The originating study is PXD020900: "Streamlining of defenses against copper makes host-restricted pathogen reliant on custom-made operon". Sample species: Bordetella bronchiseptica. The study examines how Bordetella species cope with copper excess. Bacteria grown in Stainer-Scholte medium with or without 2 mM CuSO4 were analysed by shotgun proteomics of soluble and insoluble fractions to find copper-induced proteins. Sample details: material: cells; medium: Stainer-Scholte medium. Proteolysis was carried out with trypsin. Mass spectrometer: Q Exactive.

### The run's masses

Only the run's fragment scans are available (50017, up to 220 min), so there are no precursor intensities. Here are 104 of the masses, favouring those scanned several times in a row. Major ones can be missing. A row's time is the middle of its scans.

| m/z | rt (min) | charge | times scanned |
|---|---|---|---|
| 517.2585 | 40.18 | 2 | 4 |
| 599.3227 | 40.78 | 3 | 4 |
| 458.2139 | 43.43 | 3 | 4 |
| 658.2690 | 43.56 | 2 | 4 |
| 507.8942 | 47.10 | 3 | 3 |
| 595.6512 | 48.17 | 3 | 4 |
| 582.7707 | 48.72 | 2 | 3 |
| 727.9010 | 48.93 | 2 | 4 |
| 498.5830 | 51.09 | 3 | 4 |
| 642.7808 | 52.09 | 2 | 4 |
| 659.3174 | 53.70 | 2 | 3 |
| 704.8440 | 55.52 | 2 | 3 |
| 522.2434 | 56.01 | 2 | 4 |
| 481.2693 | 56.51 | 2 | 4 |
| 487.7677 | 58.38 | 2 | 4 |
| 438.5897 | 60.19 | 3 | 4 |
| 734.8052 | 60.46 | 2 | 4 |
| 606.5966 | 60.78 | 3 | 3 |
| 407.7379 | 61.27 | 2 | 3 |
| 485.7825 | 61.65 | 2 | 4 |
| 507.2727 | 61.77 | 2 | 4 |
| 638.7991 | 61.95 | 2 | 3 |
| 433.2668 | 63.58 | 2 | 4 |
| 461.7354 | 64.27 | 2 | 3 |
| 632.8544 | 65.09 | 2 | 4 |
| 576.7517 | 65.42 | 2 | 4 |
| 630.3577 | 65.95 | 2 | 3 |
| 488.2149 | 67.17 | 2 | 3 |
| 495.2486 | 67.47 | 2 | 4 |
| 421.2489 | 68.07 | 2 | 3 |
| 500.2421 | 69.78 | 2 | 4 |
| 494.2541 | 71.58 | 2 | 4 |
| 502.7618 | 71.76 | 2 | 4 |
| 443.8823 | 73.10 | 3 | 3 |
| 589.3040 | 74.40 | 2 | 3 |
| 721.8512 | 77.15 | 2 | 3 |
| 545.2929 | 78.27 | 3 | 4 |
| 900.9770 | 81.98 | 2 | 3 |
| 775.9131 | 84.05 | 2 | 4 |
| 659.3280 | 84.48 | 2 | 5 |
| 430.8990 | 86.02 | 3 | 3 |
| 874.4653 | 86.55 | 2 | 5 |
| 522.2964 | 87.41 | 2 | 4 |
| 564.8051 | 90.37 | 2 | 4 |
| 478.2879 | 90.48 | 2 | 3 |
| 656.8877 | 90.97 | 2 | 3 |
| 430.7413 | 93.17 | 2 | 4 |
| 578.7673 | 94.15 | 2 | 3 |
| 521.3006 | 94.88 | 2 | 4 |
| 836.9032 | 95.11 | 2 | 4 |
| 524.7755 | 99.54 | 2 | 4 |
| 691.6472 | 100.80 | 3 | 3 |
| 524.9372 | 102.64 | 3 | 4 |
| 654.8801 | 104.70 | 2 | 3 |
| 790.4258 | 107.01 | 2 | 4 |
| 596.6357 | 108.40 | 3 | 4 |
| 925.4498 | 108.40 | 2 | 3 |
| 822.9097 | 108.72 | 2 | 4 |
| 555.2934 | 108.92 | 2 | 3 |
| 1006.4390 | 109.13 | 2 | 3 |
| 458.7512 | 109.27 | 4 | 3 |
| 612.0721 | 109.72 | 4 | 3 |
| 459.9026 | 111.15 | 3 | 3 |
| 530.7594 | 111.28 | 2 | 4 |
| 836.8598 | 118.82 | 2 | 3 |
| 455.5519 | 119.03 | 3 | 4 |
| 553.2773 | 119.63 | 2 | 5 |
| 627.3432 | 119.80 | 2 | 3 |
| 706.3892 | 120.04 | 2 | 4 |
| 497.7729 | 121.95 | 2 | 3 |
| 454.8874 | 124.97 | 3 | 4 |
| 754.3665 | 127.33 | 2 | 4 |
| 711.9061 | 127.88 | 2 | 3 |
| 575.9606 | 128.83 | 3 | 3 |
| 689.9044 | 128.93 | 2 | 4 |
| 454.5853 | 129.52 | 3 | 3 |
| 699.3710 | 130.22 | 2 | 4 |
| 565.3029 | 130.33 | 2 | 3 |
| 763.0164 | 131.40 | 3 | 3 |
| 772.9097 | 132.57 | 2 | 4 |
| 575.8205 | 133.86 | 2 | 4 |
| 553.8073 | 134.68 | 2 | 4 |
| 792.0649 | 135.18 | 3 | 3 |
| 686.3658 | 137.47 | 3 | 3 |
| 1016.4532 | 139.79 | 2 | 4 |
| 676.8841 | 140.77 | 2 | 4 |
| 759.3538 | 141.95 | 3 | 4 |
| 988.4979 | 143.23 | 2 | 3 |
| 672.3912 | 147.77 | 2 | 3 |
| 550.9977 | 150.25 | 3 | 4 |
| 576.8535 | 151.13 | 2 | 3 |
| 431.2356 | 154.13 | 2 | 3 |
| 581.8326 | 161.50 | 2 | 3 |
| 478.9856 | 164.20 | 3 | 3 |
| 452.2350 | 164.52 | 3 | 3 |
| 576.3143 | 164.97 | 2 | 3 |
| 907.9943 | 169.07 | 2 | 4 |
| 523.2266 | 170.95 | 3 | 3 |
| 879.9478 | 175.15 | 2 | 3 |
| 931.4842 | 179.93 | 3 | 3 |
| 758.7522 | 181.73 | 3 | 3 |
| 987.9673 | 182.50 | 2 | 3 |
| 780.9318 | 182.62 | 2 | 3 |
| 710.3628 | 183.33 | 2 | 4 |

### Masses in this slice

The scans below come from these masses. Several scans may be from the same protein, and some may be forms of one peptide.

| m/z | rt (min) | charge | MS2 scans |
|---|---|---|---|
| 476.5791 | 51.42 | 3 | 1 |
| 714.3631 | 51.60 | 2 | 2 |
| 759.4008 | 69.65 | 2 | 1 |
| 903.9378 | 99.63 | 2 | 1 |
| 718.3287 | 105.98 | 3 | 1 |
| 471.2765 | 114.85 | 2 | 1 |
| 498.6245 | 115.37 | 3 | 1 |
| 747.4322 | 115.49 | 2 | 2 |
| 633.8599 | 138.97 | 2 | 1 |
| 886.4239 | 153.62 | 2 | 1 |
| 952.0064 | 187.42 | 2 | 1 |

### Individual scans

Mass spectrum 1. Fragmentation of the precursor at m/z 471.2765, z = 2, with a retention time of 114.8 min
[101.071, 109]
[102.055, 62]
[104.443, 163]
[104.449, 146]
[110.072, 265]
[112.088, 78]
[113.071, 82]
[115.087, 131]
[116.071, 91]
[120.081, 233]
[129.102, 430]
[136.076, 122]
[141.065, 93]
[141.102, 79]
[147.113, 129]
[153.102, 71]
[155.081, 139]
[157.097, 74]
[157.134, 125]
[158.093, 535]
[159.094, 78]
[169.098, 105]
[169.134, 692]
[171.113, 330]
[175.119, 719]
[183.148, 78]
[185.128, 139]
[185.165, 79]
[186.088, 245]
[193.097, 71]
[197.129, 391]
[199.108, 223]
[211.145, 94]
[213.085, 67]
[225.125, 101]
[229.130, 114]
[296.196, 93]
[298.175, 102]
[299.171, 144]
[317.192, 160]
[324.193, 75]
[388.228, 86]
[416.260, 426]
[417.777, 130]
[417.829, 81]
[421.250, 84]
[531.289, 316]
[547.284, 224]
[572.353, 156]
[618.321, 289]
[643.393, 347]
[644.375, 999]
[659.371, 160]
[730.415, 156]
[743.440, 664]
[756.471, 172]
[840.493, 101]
Best hit: TPVLDQLR (strong, 95%)
Source protein: PF04412 family protein (L490_3979, A0ABR4RB51)
Assigned peaks:
175.12	y1
416.26	y3
531.29	y4
644.38	y5
743.44	y6
840.49	y7
199.11	b2
298.18	b3
158.09	y1-NH3
171.11	a2
101.07	immonium Q
112.09	immonium R-NH3

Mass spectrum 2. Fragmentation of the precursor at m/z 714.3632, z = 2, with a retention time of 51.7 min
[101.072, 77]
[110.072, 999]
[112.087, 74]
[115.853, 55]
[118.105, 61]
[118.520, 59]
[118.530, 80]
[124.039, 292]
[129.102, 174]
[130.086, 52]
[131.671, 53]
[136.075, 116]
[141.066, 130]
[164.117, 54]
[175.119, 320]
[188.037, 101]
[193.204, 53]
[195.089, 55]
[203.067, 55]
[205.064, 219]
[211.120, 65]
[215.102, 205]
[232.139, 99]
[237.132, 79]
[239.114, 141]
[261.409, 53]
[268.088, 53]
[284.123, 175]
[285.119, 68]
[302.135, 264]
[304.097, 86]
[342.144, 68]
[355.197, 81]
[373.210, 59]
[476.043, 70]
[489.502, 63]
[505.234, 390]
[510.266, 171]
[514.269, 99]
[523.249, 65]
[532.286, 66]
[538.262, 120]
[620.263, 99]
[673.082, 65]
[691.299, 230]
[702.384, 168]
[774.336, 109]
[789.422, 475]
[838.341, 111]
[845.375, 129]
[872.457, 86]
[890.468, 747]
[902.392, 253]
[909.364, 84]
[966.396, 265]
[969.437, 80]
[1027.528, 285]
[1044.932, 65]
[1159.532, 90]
Best hit: VDSVHTSGITAQGR (very strong, 99%)
Source protein: PF04412 family protein (L490_3979, A0ABR4RB51)
Assigned peaks:
175.12	y1
232.14	y2
532.29	y5
702.38	y7
789.42	y8
890.47	y9
1027.53	y10
514.27	y10(2+)
215.10	b2
302.14	b3
538.26	b5
872.46	y9-H2O
284.12	b3-H2O
510.27	a5
203.07	int DS
211.12	int HT-CO
239.11	int HT
101.07	immonium Q
110.07	immonium H
112.09	immonium R-NH3
Likely co-fragmented peptide: GM[Oxidation]GSLGAM[Oxidation]ADGSADR/2 at m/z 714.30, with b2 205.06, y5 505.23, y6 620.26, y7 691.30, y8 838.34, y10 966.40

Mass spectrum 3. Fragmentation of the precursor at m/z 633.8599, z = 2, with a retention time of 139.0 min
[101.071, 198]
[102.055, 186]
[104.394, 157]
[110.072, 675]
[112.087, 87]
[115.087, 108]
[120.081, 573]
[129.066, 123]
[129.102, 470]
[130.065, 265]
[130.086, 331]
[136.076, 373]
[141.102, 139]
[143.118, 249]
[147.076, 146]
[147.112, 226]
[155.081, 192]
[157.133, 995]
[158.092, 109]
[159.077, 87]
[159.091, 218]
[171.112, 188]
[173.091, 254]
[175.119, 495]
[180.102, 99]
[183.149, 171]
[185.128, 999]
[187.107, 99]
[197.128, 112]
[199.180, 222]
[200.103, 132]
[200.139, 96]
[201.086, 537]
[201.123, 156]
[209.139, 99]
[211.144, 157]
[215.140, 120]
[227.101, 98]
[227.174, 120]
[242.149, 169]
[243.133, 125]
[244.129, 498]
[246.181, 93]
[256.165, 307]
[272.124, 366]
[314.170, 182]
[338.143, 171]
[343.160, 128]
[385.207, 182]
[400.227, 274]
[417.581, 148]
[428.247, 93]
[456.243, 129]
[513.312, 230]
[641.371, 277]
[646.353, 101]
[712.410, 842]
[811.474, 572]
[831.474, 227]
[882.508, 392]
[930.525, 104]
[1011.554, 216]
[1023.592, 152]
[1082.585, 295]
Best hit: ALAEAVAQLRPQ (very strong, 99%)
Source protein: Glycine--tRNA ligase beta subunit (glyS, A0A0H3LQ89)
Assigned peaks:
147.08	y1
244.13	y2
400.23	y3
513.31	y4
641.37	y5
712.41	y6
811.47	y7
882.51	y8
1011.55	y9
1082.59	y10
185.13	b2
256.17	b3
385.21	b4
456.24	b5
1023.59	b10
129.07	y1-H2O
227.10	y2-NH3
157.13	a2
428.25	a5
143.12	int AV-CO
171.11	int AV
173.09	int AE-CO
200.10	int AQ
201.09	int AE
242.15	int QL
272.12	int AEA
314.17	int LAE
101.07	immonium Q
102.06	immonium E
112.09	immonium R-NH3

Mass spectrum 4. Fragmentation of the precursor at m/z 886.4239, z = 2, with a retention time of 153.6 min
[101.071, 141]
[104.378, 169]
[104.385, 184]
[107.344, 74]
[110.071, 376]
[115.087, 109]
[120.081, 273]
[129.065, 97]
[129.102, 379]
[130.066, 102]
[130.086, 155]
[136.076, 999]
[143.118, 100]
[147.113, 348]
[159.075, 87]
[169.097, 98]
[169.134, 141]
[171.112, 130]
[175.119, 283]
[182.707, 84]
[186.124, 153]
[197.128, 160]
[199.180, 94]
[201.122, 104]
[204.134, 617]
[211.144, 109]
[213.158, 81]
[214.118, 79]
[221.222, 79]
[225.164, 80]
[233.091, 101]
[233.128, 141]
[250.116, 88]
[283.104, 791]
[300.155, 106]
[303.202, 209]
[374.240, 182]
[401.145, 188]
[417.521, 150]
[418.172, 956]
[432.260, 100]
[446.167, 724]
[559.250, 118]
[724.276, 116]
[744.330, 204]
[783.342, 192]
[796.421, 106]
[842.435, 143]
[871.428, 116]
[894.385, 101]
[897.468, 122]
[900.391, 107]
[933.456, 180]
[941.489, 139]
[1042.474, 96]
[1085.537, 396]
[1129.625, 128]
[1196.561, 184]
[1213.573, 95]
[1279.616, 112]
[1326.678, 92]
Best hit: [Gln->pyro-Glu]-QGNYLQGMTGHEVAVGK (very strong, 99%)
Source protein: PF04412 family protein (L490_3979, A0ABR4RB51)
Assigned peaks:
147.11	y1
204.13	y2
303.20	y3
374.24	y4
796.42	y8
897.47	y9
1085.54	y11
1326.68	y13
283.10	b3
446.17	b4
559.25	b5
744.33	b7
129.10	y1-H2O
130.09	y1-NH3
186.12	y2-H2O
1196.56	y12-NH3
418.17	a4
143.12	int VA-CO
159.08	int TG
171.11	int VA
300.16	int EVA
101.07	immonium Q
110.07	immonium H
136.08	immonium Y

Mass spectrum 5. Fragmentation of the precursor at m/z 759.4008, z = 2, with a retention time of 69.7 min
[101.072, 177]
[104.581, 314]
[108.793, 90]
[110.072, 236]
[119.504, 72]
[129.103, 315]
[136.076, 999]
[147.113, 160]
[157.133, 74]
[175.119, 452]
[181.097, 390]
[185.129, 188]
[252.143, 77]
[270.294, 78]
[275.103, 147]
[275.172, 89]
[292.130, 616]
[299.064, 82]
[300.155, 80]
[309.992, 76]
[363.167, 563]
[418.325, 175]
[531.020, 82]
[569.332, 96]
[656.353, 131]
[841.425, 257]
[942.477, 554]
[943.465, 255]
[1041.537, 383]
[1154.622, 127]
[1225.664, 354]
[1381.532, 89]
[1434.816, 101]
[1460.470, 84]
Best hit: no reliable match
Seems to contain ions of: YQALVTGQSGTVHR/2 at m/z 758.90, with y1 175.12, b2 292.13, b3 363.17, y8 841.43, y9 942.48, y10 1041.54, y11 1154.62, y12 1225.66

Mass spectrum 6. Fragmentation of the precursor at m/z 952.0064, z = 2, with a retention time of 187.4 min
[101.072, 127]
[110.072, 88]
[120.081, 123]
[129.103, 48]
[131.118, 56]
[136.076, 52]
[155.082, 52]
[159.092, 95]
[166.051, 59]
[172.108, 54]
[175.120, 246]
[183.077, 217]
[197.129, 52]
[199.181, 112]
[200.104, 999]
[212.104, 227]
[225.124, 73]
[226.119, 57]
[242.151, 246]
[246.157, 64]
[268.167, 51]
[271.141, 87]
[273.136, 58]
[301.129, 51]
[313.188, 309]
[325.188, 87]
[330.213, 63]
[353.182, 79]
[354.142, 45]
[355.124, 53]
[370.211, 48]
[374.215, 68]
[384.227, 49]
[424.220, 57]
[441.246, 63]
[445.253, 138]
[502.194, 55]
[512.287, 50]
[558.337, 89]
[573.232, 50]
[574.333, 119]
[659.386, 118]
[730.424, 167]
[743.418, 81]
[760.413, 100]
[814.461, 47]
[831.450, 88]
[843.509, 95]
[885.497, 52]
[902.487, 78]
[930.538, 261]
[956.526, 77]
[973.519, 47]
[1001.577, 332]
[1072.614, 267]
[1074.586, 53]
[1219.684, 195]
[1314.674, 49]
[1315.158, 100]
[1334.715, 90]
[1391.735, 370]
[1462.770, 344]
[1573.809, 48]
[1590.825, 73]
Best hit: AQLQAGDFAASLATLAQAR (very strong, 99%)
Source protein: Glycine--tRNA ligase beta subunit (glyS, A0A0H3LQ89)
Assigned peaks:
175.12	y1
246.16	y2
374.22	y3
445.25	y4
558.34	y5
659.39	y6
730.42	y7
843.51	y8
930.54	y9
1001.58	y10
1072.61	y11
1219.68	y12
1334.72	y13
1391.74	y14
1462.77	y15
1590.83	y16
200.10	b2
313.19	b3
441.25	b4
512.29	b5
1573.81	y16-NH3
183.08	b2-NH3
424.22	b4-NH3
172.11	a2
242.15	int QL
271.14	int AQA
370.21	int QLQ
384.23	int LAQA
101.07	immonium Q
120.08	immonium F

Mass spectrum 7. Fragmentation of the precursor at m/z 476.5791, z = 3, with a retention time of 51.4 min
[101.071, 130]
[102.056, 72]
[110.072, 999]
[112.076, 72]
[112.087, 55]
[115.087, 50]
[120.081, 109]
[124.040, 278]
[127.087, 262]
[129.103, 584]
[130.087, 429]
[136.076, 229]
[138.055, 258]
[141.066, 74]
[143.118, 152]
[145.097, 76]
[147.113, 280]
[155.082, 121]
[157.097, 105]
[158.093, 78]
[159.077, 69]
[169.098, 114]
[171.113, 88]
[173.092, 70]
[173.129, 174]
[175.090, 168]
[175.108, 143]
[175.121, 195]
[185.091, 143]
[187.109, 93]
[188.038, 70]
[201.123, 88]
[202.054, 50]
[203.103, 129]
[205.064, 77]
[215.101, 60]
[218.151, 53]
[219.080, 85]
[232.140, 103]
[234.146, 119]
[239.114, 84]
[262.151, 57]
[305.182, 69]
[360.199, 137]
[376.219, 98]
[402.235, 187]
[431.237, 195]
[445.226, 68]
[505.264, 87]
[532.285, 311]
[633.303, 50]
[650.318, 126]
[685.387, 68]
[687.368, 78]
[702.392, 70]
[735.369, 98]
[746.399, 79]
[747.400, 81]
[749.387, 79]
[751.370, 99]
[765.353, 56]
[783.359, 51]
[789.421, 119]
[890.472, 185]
Same neutral mass as scan 2, in a different charge state and at about the same time. Recurring here: scan 2's b2, y1, y2, y5, y7, y8 and y9.
Best hit: VDSVHTSGITAQGR (very strong, 99%)
Source protein: PF04412 family protein (L490_3979, A0ABR4RB51)
Assigned peaks:
175.12	y1
232.14	y2
360.20	y3
431.24	y4
532.29	y5
702.39	y7
789.42	y8
890.47	y9
215.10	b2
783.36	b8
158.09	y1-NH3
505.26	y10-H2O(2+)
765.35	b8-H2O
187.11	a2
101.07	immonium Q
110.07	immonium H
112.09	immonium R-NH3

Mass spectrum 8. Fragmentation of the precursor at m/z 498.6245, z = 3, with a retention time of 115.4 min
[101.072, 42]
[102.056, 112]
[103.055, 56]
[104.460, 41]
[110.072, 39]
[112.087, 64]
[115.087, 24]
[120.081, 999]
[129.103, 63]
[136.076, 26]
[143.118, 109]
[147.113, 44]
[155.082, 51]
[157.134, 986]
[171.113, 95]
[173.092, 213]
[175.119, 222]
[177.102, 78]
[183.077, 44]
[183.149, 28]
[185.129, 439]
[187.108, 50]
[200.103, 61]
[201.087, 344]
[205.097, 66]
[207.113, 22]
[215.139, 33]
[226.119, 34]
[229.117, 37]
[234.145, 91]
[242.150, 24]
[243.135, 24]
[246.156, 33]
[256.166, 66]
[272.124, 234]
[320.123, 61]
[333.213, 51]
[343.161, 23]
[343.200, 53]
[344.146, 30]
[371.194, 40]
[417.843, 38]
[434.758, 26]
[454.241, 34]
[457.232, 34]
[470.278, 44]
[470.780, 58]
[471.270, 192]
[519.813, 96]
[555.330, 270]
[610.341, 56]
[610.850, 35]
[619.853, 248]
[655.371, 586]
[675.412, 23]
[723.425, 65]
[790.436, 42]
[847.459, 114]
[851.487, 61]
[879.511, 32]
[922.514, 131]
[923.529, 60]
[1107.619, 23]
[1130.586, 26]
Relative to scan 3, the neutral mass is about 227.15 Da heavier. The peaks in common include that scan's b2 and b3. Moved by the same mass: scan 3's y2 to 471.27 (y4 here).
Best hit: ALAEAVAQLRPQAR (very strong, 99%)
Source protein: Glycine--tRNA ligase beta subunit (glyS, A0A0H3LQ89)
Assigned peaks:
175.12	y1
246.16	y2
471.27	y4
434.76	y7(2+)
470.28	y8(2+)
519.81	y9(2+)
555.33	y10(2+)
619.85	y11(2+)
655.37	y12(2+)
185.13	b2
256.17	b3
454.24	y4-NH3
610.34	y5-NH3
723.43	y6-NH3
851.49	y7-NH3
922.51	y8-NH3
610.85	y11-H2O(2+)
157.13	a2
143.12	int AV-CO
171.11	int AV
173.09	int AE-CO
183.08	int AE-H2O
200.10	int AQ
201.09	int AE
226.12	int PQ
242.15	int QL
272.12	int AEA
371.19	int AEAV
101.07	immonium Q
102.06	immonium E
112.09	immonium R-NH3

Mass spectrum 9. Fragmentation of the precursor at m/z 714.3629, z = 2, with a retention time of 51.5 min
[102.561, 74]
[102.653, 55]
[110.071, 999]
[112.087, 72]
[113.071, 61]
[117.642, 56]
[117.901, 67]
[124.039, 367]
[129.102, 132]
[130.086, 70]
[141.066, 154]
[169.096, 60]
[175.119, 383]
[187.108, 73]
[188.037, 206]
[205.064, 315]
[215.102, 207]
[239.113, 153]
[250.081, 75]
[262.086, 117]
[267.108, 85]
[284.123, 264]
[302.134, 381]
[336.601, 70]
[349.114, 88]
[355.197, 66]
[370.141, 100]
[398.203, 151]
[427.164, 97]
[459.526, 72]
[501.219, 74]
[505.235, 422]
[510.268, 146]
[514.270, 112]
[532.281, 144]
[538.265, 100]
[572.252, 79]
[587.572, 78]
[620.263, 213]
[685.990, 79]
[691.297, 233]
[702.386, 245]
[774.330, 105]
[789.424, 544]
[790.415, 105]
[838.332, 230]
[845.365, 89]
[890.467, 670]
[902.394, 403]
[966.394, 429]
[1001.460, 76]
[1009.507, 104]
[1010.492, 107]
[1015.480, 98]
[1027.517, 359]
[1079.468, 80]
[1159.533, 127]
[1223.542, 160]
The same precursor as scan 2 and at about the same time. The peaks in common include scan 2's b5, y1, y5, y7, y8, y9, y10 and y10(2+).
Best hit: VDSVHTSGITAQGR (very strong, 99%)
Source protein: PF04412 family protein (L490_3979, A0ABR4RB51)
Assigned peaks:
175.12	y1
532.28	y5
702.39	y7
789.42	y8
890.47	y9
1027.52	y10
514.27	y10(2+)
215.10	b2
302.13	b3
538.27	b5
1009.51	y10-H2O
1010.49	y10-NH3
284.12	b3-H2O
187.11	a2
510.27	a5
239.11	int HT
110.07	immonium H
112.09	immonium R-NH3
Likely co-fragmented peptide: GM[Oxidation]GSLGAM[Oxidation]ADGSADR/2 at m/z 714.30, with b2 205.06, b3 262.09, b4 349.11, y5 505.24, y6 620.26, y7 691.30, y8 838.33, y10 966.39

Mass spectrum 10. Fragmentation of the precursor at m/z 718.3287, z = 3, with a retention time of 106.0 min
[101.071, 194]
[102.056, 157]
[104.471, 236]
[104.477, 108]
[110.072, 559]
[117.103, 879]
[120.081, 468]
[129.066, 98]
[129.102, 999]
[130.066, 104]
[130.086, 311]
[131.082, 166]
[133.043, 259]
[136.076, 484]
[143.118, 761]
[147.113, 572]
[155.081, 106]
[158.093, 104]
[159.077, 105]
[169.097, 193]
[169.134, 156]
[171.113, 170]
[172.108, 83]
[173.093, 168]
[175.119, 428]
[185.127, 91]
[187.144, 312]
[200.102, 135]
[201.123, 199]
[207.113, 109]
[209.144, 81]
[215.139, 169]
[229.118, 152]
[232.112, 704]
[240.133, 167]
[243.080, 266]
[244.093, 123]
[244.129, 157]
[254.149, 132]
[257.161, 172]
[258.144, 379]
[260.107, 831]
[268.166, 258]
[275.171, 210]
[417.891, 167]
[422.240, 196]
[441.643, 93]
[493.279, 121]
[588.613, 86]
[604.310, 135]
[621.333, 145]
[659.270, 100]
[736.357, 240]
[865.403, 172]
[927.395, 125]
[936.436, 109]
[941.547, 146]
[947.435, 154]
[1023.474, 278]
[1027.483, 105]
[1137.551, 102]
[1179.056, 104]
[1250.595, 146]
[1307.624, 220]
Best hit: VC[Carbamidomethyl]VEDDKGGGLSAEDQAFQK (very strong, 99%)
Source protein: PF04412 family protein (L490_3979, A0ABR4RB51)
Assigned peaks:
147.11	y1
275.17	y2
422.24	y3
493.28	y4
621.33	y5
736.36	y6
865.40	y7
936.44	y8
1023.47	y9
1250.60	y12
1307.62	y13
947.44	y18(2+)
260.11	b2
129.10	y1-H2O
130.09	y1-NH3
257.16	y2-H2O
258.14	y2-NH3
604.31	y5-NH3
232.11	a2
101.07	immonium Q
102.06	immonium E
120.08	immonium F
133.04	immonium C(cam)

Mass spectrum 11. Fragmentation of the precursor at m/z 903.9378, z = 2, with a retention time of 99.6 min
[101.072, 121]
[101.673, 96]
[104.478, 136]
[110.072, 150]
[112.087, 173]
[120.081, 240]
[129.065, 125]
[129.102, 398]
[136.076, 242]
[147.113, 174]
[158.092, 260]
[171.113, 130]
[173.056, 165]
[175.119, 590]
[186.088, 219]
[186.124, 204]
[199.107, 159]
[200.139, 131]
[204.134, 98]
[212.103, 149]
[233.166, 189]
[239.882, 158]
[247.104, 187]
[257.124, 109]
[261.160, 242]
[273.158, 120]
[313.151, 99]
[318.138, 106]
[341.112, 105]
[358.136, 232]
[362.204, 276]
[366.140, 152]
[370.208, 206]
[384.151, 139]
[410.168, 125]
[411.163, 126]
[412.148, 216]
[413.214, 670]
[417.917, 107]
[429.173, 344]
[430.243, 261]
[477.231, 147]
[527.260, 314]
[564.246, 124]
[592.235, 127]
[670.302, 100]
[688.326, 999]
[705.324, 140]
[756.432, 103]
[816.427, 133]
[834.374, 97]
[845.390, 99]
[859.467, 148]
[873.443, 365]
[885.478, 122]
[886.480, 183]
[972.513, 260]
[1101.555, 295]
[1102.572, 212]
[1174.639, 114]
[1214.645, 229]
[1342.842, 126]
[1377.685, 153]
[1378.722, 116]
Best hit: QGNYLQGM[Oxidation]TGHEVAVGK as its M+2 isotope (very weak, 20%) / KQC[Carbamidomethyl]SSLQTAIADAEQR as its M+1 isotope (very weak, 5%) / something unlisted (moderate, 75%)
More than one sequence is compatible with the scan.
Source protein: PF04412 family protein (L490_3979, A0ABR4RB51), if the peptide is right
Assigned peaks for the leading candidate:
147.11	y1
204.13	y2
1101.56	y11
186.09	b2
129.10	y1-H2O
186.12	y2-H2O
101.07	a1
158.09	a2
110.07	immonium H
136.08	immonium Y

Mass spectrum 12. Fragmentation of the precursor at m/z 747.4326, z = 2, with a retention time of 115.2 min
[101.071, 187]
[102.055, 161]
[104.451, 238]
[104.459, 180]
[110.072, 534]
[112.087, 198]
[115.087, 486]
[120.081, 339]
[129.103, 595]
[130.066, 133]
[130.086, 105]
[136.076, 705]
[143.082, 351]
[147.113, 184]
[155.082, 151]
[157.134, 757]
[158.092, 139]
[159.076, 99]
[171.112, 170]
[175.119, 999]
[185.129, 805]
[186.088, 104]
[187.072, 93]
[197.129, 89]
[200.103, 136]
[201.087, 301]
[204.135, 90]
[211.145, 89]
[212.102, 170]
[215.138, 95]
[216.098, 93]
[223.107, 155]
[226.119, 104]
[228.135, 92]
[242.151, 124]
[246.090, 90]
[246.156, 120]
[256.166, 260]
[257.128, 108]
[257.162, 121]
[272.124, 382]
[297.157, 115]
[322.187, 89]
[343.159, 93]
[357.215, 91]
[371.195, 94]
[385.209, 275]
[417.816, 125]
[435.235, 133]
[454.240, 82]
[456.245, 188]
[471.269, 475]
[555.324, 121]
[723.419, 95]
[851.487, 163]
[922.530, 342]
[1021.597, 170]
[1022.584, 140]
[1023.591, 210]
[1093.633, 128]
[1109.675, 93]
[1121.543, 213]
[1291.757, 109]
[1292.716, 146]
The same neutral mass as scan 8, in a different charge state and at about the same time. Shared peaks include scan 8's b2, b3, y1, y2 and y4.
Best hit: ALAEAVAQLRPQAR (very strong, 99%)
Source protein: Glycine--tRNA ligase beta subunit (glyS, A0A0H3LQ89)
Assigned peaks:
175.12	y1
246.16	y2
471.27	y4
185.13	b2
256.17	b3
385.21	b4
456.25	b5
1023.59	b10
158.09	y1-NH3
454.24	y4-NH3
851.49	y7-NH3
922.53	y8-NH3
1021.60	y9-NH3
1292.72	y12-NH3
157.13	a2
357.22	a4
242.15	int AVA
272.12	int AEA
297.16	int PQA
371.20	int AEAV
101.07	immonium Q
102.06	immonium E
112.09	immonium R-NH3

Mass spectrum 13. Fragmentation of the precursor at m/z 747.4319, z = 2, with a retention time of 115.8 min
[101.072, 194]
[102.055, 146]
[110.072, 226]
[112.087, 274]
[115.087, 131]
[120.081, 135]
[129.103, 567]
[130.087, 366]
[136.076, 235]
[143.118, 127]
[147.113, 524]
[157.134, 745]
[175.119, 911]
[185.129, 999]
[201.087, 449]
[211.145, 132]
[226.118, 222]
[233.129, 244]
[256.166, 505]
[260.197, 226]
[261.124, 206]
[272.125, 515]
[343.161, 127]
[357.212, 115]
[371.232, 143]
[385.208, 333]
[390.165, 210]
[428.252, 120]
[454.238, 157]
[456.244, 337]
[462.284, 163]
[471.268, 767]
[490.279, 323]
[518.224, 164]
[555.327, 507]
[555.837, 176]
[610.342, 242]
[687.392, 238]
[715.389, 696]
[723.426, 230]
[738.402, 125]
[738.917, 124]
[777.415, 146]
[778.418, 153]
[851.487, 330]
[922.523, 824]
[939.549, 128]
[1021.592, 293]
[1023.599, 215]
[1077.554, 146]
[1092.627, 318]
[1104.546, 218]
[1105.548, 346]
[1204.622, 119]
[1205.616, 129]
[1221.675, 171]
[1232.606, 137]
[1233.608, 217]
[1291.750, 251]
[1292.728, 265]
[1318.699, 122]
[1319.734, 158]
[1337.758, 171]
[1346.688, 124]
The same precursor as scan 12. Shared peaks include that scan's b2, b3, b4, b5, b10, y1 and y4.
Best hit: ALAEAVAQLRPQAR (very strong, 99%)
Source protein: Glycine--tRNA ligase beta subunit (glyS, A0A0H3LQ89)
Assigned peaks:
175.12	y1
471.27	y4
939.55	y8
555.33	y10(2+)
185.13	b2
256.17	b3
385.21	b4
456.24	b5
1023.60	b10
1319.73	b13
454.24	y4-NH3
610.34	y5-NH3
723.43	y6-NH3
851.49	y7-NH3
922.52	y8-NH3
1021.59	y9-NH3
1092.63	y10-NH3
1221.68	y11-NH3
157.13	a2
357.21	a4
428.25	a5
1291.75	a13
738.92	parent-NH3(2+)
201.09	int AE
226.12	int PQ
272.13	int AEA
101.07	immonium Q
102.06	immonium E
112.09	immonium R-NH3
Likely co-fragmented peptide: RYGLPQPYEQLK/2 at m/z 746.40, with y1 147.11, y2 260.20, b4 490.28, b6 715.39, y6 777.42, b9 1104.55, b10 1232.61

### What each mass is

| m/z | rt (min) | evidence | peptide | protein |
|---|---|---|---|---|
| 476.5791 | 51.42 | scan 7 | VDSVHTSGITAQGR | PF04412 family protein (A0ABR4RB51) |
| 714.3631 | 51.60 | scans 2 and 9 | VDSVHTSGITAQGR | PF04412 family protein (A0ABR4RB51) |
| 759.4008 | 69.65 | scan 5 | not assigned | - |
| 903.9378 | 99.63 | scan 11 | QGNYLQGM[Oxidation]TGHEVAVGK as its M+2 isotope (only a guess) | PF04412 family protein (A0ABR4RB51), if the peptide is right |
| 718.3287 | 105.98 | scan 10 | VC[Carbamidomethyl]VEDDKGGGLSAEDQAFQK | PF04412 family protein (A0ABR4RB51) |
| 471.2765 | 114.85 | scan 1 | TPVLDQLR | PF04412 family protein (A0ABR4RB51) |
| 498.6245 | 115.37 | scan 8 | ALAEAVAQLRPQAR | glyS |
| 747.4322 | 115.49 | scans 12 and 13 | ALAEAVAQLRPQAR | glyS |
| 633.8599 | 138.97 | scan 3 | ALAEAVAQLRPQ | glyS |
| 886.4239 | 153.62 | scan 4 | [Gln->pyro-Glu]-QGNYLQGMTGHEVAVGK | PF04412 family protein (A0ABR4RB51) |
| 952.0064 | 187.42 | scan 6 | AQLQAGDFAASLATLAQAR | glyS |

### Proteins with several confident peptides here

- Scans 1, 2, 4, 7, 9 and 10: 4 peptides of PF04412 family protein (L490_3979, A0ABR4RB51). These scans cover residues 41-54, 90-109, 222-229 and 382-398 of its 414 residues. Scan 11 may belong here too.
- Scans 3, 6, 8, 12 and 13: 3 peptides of Glycine--tRNA ligase beta subunit (glyS, A0A0H3LQ89). These scans cover residues 635-667 of its 712 residues.